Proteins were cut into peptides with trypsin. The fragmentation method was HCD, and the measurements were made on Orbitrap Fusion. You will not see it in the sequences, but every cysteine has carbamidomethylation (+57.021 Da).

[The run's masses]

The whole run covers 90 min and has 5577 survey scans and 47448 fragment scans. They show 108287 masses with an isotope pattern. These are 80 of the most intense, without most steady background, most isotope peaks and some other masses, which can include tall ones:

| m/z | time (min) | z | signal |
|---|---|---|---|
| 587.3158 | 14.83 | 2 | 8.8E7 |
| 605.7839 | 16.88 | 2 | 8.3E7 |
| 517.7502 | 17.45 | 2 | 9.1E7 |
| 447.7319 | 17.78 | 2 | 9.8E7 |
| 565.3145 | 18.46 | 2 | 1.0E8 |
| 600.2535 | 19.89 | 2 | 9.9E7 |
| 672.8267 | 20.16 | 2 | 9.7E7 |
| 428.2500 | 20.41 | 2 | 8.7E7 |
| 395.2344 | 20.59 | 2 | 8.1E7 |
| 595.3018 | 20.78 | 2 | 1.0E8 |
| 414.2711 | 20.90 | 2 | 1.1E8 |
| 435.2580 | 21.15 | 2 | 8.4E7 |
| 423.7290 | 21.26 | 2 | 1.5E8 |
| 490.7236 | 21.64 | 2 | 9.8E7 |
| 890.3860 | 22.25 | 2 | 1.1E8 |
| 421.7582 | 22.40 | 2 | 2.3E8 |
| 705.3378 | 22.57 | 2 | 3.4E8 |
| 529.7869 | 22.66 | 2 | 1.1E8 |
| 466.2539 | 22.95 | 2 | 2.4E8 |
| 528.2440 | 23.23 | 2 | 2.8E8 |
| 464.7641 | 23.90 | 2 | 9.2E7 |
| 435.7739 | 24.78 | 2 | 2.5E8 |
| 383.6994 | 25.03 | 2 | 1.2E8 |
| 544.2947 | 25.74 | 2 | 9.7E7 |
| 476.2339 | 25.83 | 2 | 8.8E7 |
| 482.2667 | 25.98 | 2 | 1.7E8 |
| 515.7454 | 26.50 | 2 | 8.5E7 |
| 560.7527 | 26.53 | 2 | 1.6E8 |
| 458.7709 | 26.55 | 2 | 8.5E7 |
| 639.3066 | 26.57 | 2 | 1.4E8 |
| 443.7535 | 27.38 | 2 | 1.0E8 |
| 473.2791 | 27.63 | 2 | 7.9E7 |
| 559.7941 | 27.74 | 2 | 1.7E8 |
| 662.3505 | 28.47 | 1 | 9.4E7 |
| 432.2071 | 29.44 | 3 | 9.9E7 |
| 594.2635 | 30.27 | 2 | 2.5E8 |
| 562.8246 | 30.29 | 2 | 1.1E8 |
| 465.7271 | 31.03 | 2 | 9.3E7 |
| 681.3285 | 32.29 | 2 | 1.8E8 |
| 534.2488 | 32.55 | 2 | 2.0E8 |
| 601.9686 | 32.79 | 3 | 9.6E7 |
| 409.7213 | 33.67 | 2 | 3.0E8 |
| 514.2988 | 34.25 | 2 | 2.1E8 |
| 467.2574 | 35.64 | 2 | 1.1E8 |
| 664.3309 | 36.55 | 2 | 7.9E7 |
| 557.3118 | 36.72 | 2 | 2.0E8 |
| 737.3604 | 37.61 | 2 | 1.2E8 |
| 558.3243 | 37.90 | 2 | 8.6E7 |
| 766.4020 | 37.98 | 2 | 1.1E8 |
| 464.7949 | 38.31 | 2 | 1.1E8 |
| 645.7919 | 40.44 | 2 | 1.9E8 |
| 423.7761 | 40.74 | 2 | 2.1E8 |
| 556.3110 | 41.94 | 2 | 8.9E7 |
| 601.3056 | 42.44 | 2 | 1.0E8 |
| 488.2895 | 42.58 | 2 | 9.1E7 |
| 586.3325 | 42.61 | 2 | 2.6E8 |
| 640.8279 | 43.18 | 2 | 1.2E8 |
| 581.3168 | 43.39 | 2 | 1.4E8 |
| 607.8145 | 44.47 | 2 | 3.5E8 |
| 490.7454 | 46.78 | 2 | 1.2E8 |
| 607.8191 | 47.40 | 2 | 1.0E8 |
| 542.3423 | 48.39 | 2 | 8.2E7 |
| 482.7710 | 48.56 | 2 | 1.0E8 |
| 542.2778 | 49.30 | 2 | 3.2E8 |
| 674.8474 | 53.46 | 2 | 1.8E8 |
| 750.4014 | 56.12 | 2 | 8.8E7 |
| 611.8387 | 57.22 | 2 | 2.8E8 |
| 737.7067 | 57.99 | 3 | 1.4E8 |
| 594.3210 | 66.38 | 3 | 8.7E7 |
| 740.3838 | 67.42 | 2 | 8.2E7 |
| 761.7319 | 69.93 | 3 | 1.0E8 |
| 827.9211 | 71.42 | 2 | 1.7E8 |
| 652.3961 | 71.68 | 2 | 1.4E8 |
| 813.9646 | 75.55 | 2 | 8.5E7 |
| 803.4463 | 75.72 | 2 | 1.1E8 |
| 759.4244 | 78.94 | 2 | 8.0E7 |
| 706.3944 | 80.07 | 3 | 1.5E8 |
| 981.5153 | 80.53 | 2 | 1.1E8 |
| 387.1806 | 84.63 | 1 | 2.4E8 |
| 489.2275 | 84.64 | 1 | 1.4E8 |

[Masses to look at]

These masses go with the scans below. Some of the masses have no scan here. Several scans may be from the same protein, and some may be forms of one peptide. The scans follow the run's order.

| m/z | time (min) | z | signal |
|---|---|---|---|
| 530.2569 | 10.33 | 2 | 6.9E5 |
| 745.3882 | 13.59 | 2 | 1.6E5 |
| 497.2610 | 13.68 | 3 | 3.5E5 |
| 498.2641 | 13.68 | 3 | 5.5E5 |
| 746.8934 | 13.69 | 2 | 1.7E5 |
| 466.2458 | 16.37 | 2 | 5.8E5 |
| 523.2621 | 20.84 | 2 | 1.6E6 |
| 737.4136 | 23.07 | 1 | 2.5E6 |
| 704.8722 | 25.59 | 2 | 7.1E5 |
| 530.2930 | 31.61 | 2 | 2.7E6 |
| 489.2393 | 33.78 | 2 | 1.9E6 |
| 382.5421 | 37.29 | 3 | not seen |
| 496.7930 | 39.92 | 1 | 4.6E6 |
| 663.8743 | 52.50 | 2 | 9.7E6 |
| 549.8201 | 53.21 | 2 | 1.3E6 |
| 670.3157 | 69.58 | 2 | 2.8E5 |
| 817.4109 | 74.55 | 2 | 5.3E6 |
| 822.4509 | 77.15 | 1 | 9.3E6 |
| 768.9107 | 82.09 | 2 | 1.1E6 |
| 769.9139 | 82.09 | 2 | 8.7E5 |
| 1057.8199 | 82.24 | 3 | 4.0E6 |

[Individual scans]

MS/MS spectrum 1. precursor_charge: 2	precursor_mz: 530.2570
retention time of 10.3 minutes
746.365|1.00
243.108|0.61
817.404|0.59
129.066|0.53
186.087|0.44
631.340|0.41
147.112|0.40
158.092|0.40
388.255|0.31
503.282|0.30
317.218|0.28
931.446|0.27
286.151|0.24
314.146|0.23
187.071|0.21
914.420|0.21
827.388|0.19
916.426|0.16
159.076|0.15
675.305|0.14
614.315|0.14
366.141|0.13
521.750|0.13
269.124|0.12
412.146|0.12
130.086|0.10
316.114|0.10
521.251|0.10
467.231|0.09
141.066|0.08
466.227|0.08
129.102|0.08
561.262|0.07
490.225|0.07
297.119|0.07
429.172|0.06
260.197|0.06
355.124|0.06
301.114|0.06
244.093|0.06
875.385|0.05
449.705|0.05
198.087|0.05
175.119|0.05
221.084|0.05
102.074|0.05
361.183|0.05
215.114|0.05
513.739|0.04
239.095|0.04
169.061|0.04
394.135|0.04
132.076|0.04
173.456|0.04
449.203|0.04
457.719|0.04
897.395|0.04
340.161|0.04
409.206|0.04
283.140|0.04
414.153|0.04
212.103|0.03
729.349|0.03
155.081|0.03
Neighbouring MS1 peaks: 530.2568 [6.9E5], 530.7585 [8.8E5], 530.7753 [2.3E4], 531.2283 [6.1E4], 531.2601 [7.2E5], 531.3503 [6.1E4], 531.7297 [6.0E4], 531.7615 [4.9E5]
Peptide: GANADQDAGIK
Confidence: 99%
Matched peaks: y1 +K = 147.112, y2 +I = 260.197, y3 +G = 317.218, y4 +A = 388.255, y5 +D = 503.282, y6 +Q = 631.340, y7 +D = 746.365, y8 +A = 817.404, y8++ = 409.206, y9 +N = 931.446, y9++ = 466.227, b2 +GA = 129.066, b3 +N = 243.108, b4 +A = 314.146, b5 +D = 429.172, y1-H2O = 129.102, y1-NH3 = 130.086, y6-NH3 = 614.315, y9-NH3 = 914.420, y9-NH3++ = 457.719, b4-NH3 = 297.119, b5-NH3 = 412.146, a3 = 215.114, a4 = 286.151, precursor-H2O++ = 521.251, int AN-CO = 158.092, int AD-CO = 159.076, int AN = 186.087, int AD = 187.071, int DQ = 244.093, int NAD = 301.114, precursor-H2O++ M+1 = 521.750

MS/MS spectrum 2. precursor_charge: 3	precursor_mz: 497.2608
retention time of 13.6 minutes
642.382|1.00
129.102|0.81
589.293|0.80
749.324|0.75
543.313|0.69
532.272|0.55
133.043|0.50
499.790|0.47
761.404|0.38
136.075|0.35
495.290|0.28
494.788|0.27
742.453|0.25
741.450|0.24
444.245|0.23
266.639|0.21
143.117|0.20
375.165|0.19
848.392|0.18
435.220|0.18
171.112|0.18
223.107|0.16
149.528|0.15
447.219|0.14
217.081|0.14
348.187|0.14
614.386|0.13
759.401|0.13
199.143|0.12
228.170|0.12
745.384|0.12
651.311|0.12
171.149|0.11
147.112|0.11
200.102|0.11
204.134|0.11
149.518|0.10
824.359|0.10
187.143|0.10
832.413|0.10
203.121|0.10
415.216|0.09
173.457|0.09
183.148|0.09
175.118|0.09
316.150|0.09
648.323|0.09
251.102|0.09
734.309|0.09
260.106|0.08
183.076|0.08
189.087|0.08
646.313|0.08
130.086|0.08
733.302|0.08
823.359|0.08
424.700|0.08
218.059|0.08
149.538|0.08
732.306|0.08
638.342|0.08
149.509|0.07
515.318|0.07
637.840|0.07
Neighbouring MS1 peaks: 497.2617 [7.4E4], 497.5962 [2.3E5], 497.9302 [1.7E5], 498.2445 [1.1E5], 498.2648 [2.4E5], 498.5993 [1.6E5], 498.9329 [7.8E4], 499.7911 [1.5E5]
Peptide: KSEVVVVCGPSGSGK
Confidence: 99%
Matched peaks: y1 +K = 147.112, y2 +G = 204.134, y4 +GS = 348.187, y5 +S = 435.220, y6 +P = 532.272, y6++ = 266.639, y7 +G = 589.293, y8 +C = 749.324, y8++ = 375.165, y9 +V = 848.392, y9++ = 424.700, b4 = 444.245, b5 +V = 543.313, b6 +V = 642.382, b7 +V = 741.450, y1-H2O = 129.102, y1-NH3 = 130.086, a5 = 515.318, a6 = 614.386, precursor++ = 745.384, int VV-CO = 171.149, int SE-CO = 189.087, int VV = 199.143, int SE = 217.081, int CG = 218.059, int VC = 260.106, int SEV = 316.150, int SEVV = 415.216, immonium C(cam) = 133.043

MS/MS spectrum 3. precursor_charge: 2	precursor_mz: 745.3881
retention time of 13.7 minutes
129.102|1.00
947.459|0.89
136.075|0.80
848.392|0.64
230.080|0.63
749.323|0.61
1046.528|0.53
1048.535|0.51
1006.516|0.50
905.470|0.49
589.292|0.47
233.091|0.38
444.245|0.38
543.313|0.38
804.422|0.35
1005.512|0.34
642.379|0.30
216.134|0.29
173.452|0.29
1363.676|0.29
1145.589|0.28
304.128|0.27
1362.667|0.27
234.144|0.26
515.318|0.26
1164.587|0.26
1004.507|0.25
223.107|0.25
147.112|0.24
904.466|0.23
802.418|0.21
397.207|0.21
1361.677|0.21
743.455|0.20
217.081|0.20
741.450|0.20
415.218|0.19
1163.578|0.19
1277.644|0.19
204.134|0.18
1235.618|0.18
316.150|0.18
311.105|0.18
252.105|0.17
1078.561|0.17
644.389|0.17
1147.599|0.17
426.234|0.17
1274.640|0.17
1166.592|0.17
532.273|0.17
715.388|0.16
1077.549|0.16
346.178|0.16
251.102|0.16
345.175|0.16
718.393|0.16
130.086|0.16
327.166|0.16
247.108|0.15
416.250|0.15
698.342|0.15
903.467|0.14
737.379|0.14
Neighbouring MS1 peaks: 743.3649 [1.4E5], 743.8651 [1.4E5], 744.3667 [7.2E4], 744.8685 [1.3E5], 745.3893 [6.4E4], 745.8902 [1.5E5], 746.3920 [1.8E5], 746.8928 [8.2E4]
Same neutral mass as scan 2, at another charge and at about the same time. Recurring here: scan 2's b6, b7, y1, y2, y6, y7, y8 and y9.
Peptide: KSEVVVVCGPSGSGK
Confidence: 99%
Matched peaks: y1 +K = 147.112, y2 +G = 204.134, y6 = 532.273, y7 +G = 589.292, y8 +C = 749.323, y9 +V = 848.392, y10 +V = 947.459, y11 +V = 1046.528, y12 +V = 1145.589, y13 +E = 1274.640, y14 +S = 1361.677, b2 +KS = 216.134, b3 +E = 345.175, b4 +V = 444.245, b5 +V = 543.313, b6 +V = 642.379, b7 +V = 741.450, y1-H2O = 129.102, y1-NH3 = 130.086, b3-H2O = 327.166, b4-H2O = 426.234, a4 = 416.250, a5 = 515.318, int SEV = 316.150, int SEVV = 415.218

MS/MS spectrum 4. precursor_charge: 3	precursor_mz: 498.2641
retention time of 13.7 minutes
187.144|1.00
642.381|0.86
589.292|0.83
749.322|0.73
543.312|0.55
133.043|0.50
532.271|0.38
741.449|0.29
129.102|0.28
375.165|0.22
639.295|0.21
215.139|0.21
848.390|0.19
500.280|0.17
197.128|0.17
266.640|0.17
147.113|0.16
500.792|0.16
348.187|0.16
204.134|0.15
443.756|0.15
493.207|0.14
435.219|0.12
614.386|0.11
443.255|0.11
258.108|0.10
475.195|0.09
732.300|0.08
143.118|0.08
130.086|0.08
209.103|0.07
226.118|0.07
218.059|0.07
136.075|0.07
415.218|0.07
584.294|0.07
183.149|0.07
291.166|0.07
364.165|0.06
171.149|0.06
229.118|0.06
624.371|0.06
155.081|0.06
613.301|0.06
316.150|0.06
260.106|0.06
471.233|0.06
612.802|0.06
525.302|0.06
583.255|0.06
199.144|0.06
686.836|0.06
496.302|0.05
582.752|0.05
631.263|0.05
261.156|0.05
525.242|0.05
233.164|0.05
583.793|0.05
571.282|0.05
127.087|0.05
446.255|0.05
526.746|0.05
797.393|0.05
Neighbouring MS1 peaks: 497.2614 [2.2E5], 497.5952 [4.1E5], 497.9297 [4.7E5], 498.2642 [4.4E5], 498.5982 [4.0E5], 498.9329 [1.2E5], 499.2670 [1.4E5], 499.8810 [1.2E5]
Peptide: KSEVVVVCGPSGSGK with an M+3 precursor
Confidence: 99%
Matched peaks: y1 +K = 147.113, y2 +G = 204.134, y3 +S = 291.166, y4 +G = 348.187, y5 +S = 435.219, y6 +P = 532.271, y6++ = 266.640, y7 +G = 589.292, y8 +C = 749.322, y8++ = 375.165, y9 +V = 848.390, b5 = 543.312, b6 +V = 642.381, b7 +V = 741.449, y1-H2O = 129.102, y1-NH3 = 130.086, y7-H2O = 571.282, y8-NH3 = 732.300, b5-H2O = 525.302, b6-H2O = 624.371, a6 = 614.386, int GP-CO = 127.087, int GP = 155.081, int VV-CO = 171.149, int VV = 199.144, int CG = 218.059, int EV = 229.118, int VC = 260.106, int SEV = 316.150, int SEVV = 415.218, immonium C(cam) = 133.043

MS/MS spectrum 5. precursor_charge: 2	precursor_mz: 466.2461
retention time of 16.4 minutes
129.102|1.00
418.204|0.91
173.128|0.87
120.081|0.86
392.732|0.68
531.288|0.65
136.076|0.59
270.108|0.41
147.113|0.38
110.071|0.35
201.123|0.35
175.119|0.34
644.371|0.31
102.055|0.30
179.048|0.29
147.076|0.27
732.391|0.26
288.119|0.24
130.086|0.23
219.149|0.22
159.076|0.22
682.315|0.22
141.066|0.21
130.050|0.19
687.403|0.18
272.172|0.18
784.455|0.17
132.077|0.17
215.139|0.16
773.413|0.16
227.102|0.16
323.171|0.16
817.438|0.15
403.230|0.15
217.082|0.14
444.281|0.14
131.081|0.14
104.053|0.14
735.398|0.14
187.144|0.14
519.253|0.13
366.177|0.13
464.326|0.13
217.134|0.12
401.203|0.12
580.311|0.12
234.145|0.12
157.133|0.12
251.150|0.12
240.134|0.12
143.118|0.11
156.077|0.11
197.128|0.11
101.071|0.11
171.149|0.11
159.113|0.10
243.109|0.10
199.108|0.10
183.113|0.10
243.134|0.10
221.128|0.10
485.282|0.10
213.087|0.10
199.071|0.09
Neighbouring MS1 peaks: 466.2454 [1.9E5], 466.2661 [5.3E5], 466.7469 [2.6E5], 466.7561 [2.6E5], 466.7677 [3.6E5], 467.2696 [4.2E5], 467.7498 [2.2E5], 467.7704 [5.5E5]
Peptide: ASELLGGER
Confidence: 99%
Matched peaks: y1 +R = 175.119, y4 +GGE = 418.204, y5 +L = 531.288, y6 +L = 644.371, y7 +E = 773.413, b2 +AS = 159.076, b3 +E = 288.119, b4 +L = 401.203, b2-H2O = 141.066, b3-H2O = 270.108, a2 = 131.081, immonium E = 102.055

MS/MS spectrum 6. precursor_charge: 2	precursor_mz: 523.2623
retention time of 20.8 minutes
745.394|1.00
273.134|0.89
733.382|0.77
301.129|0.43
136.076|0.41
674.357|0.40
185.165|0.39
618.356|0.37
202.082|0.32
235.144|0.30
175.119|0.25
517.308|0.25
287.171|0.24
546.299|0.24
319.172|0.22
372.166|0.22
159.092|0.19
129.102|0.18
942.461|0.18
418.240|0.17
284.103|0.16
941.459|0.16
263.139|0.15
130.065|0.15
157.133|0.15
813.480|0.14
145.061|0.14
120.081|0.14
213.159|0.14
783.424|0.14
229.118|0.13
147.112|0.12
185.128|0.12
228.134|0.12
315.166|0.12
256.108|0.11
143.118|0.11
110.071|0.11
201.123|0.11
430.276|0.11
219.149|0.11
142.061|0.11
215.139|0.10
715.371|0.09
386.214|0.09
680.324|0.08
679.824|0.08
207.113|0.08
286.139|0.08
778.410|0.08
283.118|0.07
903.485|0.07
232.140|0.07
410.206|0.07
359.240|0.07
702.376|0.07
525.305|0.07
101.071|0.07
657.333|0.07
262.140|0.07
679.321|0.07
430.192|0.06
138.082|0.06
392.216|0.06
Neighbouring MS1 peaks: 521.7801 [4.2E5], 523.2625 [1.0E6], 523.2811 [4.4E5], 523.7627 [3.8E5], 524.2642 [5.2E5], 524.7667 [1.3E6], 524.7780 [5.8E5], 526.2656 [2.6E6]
Peptide: NWAQQVSGR
Confidence: 99%
Matched peaks: y1 +R = 175.119, y2 +G = 232.140, y3 +S = 319.172, y4 +V = 418.240, y5 +Q = 546.299, y6 +Q = 674.357, y7 +A = 745.394, b2 +NW = 301.129, b3 +A = 372.166, y6-NH3 = 657.333, b2-H2O = 283.118, b2-NH3 = 284.103, a2 = 273.134, int QVS = 315.166, immonium Q = 101.071, immonium W = 159.092

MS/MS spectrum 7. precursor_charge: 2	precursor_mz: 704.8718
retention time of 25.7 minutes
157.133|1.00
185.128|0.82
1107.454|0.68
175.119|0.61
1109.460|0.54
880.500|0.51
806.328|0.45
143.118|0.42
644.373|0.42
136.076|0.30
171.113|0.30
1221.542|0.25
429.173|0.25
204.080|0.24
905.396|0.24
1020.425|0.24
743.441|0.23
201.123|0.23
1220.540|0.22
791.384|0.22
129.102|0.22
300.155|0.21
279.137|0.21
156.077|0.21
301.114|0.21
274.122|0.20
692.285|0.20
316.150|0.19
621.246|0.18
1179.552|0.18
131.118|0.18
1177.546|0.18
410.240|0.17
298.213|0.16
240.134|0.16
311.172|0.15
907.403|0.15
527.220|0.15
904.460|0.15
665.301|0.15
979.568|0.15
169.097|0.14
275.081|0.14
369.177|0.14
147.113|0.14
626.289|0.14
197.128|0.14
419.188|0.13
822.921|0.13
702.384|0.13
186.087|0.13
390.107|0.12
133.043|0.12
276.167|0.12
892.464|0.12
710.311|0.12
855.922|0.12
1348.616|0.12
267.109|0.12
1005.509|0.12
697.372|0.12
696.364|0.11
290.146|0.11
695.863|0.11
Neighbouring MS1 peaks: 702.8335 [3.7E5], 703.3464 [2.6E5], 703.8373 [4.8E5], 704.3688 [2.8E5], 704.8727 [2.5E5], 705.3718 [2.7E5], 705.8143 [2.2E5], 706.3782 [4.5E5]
Peptide: DGQQVHVGEVLAR with an M+1 precursor
Confidence: 99%
Matched peaks: y1 +R = 175.119, y6 = 644.373, y7 +V = 743.441, y8 +H = 880.500, y9 +V = 979.568, b3 +DGQ = 301.114, b4 +Q = 429.173, b6 +VH = 665.301, precursor-NH3++ = 695.863, precursor-NH3++ M+1 = 696.364

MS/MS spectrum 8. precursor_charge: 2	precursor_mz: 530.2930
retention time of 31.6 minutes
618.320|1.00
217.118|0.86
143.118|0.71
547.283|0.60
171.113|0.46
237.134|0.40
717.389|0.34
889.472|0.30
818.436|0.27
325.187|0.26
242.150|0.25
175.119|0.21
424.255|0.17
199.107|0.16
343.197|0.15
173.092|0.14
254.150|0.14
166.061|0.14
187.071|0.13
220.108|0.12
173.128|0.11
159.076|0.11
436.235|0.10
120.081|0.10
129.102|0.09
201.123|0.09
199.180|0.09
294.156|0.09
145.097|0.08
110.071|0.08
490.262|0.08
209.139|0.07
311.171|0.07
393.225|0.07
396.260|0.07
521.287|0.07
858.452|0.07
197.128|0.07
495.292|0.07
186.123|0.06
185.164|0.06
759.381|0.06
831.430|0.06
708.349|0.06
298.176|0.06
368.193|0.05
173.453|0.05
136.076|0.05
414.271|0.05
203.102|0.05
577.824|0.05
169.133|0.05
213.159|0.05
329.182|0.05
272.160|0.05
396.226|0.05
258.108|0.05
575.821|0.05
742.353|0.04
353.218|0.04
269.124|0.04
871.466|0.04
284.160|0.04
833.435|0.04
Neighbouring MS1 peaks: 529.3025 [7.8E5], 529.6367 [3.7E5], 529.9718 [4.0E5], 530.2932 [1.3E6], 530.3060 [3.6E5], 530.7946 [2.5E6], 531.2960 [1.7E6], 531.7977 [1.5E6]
Peptide: GLATVAGSLDR
Confidence: 99%
Matched peaks: y1 +R = 175.119, y4 +SLD = 490.262, y5 +G = 547.283, y6 +A = 618.320, y7 +V = 717.389, y8 +T = 818.436, y9 +A = 889.472, b2 +GL = 171.113, b3 +A = 242.150, b4 +T = 343.197, y9-H2O = 871.466, y9-H2O++ = 436.235, b4-H2O = 325.187, b5-H2O = 424.255, b6-H2O = 495.292, a2 = 143.118, precursor-H2O++ = 521.287, int AT-CO = 145.097, int AT = 173.092, int TV-CO = 173.128, int TV = 201.123, int ATV-H2O = 254.150, int ATV = 272.160, int TVAG = 329.182

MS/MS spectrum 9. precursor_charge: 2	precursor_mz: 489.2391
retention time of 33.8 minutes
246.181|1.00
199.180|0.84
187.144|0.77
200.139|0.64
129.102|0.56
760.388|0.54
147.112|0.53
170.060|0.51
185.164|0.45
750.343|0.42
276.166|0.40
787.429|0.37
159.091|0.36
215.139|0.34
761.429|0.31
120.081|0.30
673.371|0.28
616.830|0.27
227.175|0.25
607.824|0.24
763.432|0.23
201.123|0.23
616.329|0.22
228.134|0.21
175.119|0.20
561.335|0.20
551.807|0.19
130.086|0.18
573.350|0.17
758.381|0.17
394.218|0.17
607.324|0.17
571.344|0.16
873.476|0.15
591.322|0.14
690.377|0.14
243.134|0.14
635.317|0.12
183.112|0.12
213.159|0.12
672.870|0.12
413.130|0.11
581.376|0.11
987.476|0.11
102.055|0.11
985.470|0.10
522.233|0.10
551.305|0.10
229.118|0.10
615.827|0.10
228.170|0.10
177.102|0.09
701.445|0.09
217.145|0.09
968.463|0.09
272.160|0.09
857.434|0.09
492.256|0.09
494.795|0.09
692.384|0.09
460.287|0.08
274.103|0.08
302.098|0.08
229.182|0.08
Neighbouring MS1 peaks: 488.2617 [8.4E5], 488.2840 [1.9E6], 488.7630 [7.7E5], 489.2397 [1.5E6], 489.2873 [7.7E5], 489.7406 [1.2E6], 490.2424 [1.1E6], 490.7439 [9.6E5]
Peptide: NLDLMDTR
Confidence: 90%
Matched peaks: y1 +R = 175.119, y2 +T = 276.166, y4 +MD = 522.233, y5 +L = 635.317, y6 +D = 750.343, b2 +NL = 228.134, a2 = 200.139

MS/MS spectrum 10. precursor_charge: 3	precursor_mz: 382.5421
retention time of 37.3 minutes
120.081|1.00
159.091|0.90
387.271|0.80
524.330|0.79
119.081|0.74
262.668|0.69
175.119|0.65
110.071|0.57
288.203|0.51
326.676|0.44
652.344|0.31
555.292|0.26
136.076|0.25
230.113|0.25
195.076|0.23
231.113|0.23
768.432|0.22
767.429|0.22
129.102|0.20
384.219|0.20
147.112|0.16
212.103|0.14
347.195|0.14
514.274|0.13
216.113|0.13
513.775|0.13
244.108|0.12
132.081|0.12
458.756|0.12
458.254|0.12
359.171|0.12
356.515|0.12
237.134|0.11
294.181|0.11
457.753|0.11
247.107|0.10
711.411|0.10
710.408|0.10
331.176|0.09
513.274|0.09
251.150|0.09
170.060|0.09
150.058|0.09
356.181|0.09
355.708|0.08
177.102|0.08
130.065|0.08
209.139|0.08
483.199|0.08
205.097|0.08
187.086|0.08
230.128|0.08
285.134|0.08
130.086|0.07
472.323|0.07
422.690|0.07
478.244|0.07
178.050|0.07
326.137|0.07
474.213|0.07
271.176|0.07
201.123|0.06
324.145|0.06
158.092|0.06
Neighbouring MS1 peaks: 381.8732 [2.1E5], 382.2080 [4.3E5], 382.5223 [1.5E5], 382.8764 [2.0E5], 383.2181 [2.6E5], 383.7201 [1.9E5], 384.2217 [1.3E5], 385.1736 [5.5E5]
Peptide: TQFGWHVIR with an M+2 precursor
Confidence: 99%
Matched peaks: y1 +R = 175.119, y2 +I = 288.203, y3 +V = 387.271, y4 +H = 524.330, y4++ = 262.668, y5 +W = 710.408, y5++ = 355.708, y6 +G = 767.429, y6++ = 384.219, y7++ +F = 457.753, b2 +TQ = 230.113, y1-NH3 = 158.092, y2-NH3 = 271.176, y5-NH3++ = 347.195, y8-NH3++ = 513.274, b2-H2O = 212.103, b3-H2O = 359.171, int FG-CO = 177.102, int FG = 205.097, int HV-CO = 209.139, int GW-CO = 216.113, int HV = 237.134, int GW = 244.108, int WH = 324.145, immonium H = 110.071, immonium F = 120.081, immonium W = 159.091, y7++ M+1 = 458.254, y7++ M+2 = 458.756, y8-NH3++ M+1 = 513.775, y8-NH3++ M+2 = 514.274, y5 M+1 = 711.411, y6 M+1 = 768.432

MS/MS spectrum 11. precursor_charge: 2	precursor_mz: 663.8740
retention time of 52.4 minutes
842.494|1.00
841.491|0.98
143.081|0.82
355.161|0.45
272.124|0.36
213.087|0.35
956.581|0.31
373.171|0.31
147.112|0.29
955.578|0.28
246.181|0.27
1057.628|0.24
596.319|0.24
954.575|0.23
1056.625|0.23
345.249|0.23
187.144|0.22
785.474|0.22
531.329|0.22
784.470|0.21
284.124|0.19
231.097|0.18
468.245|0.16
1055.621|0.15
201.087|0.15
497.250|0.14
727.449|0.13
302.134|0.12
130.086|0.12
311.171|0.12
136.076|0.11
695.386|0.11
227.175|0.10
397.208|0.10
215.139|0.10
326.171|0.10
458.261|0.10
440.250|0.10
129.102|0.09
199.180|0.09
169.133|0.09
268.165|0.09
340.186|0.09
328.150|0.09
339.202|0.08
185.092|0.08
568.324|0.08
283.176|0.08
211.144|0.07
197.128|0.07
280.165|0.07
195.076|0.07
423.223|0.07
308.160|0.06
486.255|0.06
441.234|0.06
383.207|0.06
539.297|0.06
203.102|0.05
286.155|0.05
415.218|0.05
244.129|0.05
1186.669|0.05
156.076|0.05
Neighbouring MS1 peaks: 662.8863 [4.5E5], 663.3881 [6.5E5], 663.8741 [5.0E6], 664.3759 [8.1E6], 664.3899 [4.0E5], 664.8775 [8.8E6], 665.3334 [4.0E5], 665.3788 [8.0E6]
Peptide: AAETLGGPVWVVK
Confidence: 99%
Matched peaks: y1 +K = 147.112, y2 +V = 246.181, y3 +V = 345.249, y4 +W = 531.329, y6 +PV = 727.449, y7 +G = 784.470, y8 +G = 841.491, y9 +L = 954.575, y10 +T = 1055.621, b2 +AA = 143.081, b3 +E = 272.124, b4 +T = 373.171, b5 +L = 486.255, y1-H2O = 129.102, y1-NH3 = 130.086, b4-H2O = 355.161, b5-H2O = 468.245, a3 = 244.129, a5 = 458.261, int PV-CO = 169.133, int TL-CO = 187.144, int PV = 197.128, int AE = 201.087, int ET-CO = 203.102, int ET-H2O = 213.087, int TL = 215.139, int ET = 231.097, int AET-H2O = 284.124, int VW = 286.155, int AET = 302.134, int GGPV = 311.171, int PVW = 383.207, int AETL = 415.218, y8 M+1 = 842.494, y9 M+1 = 955.578, y9 M+2 = 956.581

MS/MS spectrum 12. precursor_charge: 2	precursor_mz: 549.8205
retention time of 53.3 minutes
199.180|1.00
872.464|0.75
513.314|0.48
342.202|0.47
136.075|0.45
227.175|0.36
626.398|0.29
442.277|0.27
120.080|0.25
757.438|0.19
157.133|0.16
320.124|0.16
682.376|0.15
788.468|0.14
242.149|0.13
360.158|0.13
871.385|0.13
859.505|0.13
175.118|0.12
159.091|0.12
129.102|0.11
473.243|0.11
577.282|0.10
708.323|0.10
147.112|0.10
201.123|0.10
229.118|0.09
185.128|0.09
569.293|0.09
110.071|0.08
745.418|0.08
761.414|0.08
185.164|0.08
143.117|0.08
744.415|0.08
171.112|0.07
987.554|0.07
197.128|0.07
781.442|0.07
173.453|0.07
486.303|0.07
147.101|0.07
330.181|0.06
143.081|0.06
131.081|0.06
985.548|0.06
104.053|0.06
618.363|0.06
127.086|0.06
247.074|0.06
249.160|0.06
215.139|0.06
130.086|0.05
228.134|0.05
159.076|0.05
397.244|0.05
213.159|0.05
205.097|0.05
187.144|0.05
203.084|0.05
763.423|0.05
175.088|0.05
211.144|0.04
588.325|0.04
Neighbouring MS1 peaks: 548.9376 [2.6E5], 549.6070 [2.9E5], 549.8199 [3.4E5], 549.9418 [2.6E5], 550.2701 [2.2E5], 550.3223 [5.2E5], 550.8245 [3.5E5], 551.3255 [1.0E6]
Peptide: IIDMIAPIGR
Confidence: 99%
Matched peaks: y1 +R = 175.118, y4 +PIG = 442.277, y5 +A = 513.314, y6 +I = 626.398, y7 +M = 757.438, y8 +D = 872.464, y9 +I = 985.548, b2 +II = 227.175, b3 +D = 342.202, b4 +M = 473.243, a2 = 199.180, int IG-CO = 143.117, int IA-CO = 157.133, int IG = 171.112, int IA = 185.128, int ID-CO = 201.123, int PI = 211.144, int ID = 229.118, int DM = 247.074, int IDM = 360.158, immonium M = 104.053

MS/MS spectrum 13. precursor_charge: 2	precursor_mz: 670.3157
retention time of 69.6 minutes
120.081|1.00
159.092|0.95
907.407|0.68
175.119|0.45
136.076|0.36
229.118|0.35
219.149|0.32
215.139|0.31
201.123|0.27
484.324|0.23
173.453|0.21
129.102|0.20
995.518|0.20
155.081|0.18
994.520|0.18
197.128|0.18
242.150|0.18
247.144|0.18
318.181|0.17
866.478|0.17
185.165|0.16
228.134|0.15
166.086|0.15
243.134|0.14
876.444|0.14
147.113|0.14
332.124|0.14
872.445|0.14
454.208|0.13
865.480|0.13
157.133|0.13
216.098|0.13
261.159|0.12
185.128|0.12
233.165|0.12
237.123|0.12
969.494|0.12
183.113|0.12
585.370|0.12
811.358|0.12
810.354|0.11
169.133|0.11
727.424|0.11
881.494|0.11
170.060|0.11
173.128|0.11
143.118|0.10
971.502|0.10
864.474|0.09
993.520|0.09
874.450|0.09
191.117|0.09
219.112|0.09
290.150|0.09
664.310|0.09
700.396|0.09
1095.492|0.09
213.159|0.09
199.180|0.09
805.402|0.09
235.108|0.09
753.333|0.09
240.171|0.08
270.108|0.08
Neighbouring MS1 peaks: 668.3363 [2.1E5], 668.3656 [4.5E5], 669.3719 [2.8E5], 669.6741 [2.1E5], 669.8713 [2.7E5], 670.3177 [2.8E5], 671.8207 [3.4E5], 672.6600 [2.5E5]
Peptide: FVWPGFGENMR
Confidence: 99%
Matched peaks: y1 +R = 175.119, y6 = 753.333, y7 +G = 810.354, y8 +P = 907.407, y8++ = 454.208, b2 +FV = 247.144, a2 = 219.149, immonium F = 120.081, immonium W = 159.092, y7 M+1 = 811.358

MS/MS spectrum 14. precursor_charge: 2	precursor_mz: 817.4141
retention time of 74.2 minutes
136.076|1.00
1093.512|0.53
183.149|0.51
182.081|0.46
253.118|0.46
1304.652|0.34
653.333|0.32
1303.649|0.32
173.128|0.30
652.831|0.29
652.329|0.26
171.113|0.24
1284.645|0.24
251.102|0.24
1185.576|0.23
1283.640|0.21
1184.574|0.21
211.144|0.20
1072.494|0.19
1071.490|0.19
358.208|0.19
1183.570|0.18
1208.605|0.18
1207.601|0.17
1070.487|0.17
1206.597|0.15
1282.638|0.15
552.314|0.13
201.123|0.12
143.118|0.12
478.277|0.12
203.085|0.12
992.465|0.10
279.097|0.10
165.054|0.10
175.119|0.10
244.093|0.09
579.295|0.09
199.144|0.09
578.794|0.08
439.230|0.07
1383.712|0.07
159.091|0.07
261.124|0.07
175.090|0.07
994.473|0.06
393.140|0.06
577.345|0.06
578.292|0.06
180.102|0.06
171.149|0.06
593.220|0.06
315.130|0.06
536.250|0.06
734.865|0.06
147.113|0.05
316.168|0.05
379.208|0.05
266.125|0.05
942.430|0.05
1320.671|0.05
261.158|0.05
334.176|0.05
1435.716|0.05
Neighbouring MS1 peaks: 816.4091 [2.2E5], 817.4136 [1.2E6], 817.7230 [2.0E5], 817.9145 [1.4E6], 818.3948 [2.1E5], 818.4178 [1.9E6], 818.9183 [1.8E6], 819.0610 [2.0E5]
Peptide: DYNEALVHQIVVAY
Confidence: 99%
Matched peaks: y1 +Y = 182.081, y2 +A = 253.118, b2 +DY = 279.097, b3 +N = 393.140, b5 +EA = 593.220, b8 +LVH = 942.430, b9 +Q = 1070.487, b10 +I = 1183.570, b11 +V = 1282.638, y3-H2O = 334.176, b13-NH3 = 1435.716, a2 = 251.102, int NEA = 315.130, int HQI = 379.208, int LVHQ = 478.277, immonium Y = 136.076, b9 M+1 = 1071.490, b9 M+2 = 1072.494, b10 M+1 = 1184.574, b10 M+2 = 1185.576, b11 M+1 = 1283.640, b11 M+2 = 1284.645

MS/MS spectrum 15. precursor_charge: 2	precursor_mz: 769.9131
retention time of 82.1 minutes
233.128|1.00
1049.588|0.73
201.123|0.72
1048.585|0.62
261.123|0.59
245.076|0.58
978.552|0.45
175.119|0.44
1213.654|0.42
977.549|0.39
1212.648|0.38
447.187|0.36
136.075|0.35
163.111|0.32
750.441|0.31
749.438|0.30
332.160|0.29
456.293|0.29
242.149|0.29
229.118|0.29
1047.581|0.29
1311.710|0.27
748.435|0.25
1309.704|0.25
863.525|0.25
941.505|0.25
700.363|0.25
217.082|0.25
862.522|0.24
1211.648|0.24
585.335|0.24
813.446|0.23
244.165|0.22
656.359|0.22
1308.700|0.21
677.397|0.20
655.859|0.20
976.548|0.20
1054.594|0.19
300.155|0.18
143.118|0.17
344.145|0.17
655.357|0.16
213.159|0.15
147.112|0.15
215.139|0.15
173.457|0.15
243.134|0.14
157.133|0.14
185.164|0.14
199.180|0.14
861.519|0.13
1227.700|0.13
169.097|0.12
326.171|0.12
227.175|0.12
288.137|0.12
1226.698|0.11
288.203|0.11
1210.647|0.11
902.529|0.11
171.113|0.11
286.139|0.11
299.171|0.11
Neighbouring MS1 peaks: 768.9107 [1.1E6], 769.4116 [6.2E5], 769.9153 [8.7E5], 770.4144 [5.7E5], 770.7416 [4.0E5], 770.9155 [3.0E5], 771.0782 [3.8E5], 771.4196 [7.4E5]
Peptide: DLPYADLAFEILR with an M+3 precursor
Confidence: 99%
Matched peaks: y1 +R = 175.119, y2 +L = 288.203, y5 +FEI = 677.397, y6 +A = 748.435, y7 +L = 861.519, y8 +D = 976.548, y9 +A = 1047.581, y10 +Y = 1210.647, b2 +DL = 229.118, b3 +P = 326.171, a2 = 201.123, immonium Y = 136.075, y6 M+1 = 749.438, y6 M+2 = 750.441, y7 M+1 = 862.522, y7 M+2 = 863.525, y8 M+1 = 977.549, y8 M+2 = 978.552, y9 M+1 = 1048.585, y9 M+2 = 1049.588, y10 M+1 = 1211.648, y10 M+2 = 1212.648, y10 M+3 = 1213.654

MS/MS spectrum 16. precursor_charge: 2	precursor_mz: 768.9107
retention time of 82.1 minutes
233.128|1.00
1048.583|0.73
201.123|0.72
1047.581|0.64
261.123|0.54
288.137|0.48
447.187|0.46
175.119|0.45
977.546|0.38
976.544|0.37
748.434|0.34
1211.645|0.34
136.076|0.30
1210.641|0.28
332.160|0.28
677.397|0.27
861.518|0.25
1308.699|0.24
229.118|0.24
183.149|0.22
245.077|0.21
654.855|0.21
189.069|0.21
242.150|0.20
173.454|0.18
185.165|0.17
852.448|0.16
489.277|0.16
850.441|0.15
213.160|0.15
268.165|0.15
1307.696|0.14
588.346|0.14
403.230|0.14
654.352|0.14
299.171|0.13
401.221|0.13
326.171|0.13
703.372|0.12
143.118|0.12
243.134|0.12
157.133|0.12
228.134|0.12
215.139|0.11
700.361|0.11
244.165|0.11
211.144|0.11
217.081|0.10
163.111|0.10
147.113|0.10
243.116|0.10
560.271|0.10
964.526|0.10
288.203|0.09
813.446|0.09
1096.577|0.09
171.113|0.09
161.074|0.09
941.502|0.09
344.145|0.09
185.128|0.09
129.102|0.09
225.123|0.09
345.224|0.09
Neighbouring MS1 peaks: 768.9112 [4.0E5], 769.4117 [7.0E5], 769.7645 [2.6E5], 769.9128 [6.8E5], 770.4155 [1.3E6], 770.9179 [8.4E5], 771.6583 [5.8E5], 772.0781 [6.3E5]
Peptide: DLPYADLAFEILR with an M+1 precursor
Confidence: 99%
Matched peaks: y1 +R = 175.119, y2 +L = 288.203, y5 +FEI = 677.397, y6 +A = 748.434, y7 +L = 861.518, y8 +D = 976.544, y9 +A = 1047.581, y10 +Y = 1210.641, y11 +P = 1307.696, y11++ = 654.352, b2 +DL = 229.118, b3 +P = 326.171, b5 +YA = 560.271, a2 = 201.123, int PYA = 332.160, int PYAD = 447.187, immonium Y = 136.076, y11++ M+1 = 654.855, y8 M+1 = 977.546, y9 M+1 = 1048.583, y10 M+1 = 1211.645, y11 M+1 = 1308.699

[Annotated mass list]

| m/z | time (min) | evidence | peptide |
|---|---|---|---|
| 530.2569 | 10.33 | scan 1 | GANADQDAGIK |
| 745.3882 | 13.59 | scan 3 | KSEVVVVCGPSGSGK |
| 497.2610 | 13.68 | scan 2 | KSEVVVVCGPSGSGK |
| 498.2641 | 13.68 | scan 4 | KSEVVVVCGPSGSGK with an M+3 precursor |
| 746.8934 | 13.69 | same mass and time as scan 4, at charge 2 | KSEVVVVCGPSGSGK with an M+3 precursor |
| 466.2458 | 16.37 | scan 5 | ASELLGGER |
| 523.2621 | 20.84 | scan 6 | NWAQQVSGR |
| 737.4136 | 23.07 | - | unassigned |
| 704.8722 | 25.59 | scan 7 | DGQQVHVGEVLAR with an M+1 precursor |
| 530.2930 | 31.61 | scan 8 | GLATVAGSLDR |
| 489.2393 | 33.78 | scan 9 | NLDLMDTR |
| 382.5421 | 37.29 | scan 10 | TQFGWHVIR with an M+2 precursor |
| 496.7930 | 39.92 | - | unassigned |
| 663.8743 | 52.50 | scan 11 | AAETLGGPVWVVK |
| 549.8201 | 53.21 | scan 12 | IIDMIAPIGR |
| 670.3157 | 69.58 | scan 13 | FVWPGFGENMR |
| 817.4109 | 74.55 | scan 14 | DYNEALVHQIVVAY |
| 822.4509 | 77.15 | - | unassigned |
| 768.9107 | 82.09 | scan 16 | DLPYADLAFEILR with an M+1 precursor |
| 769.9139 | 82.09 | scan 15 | DLPYADLAFEILR with an M+3 precursor |
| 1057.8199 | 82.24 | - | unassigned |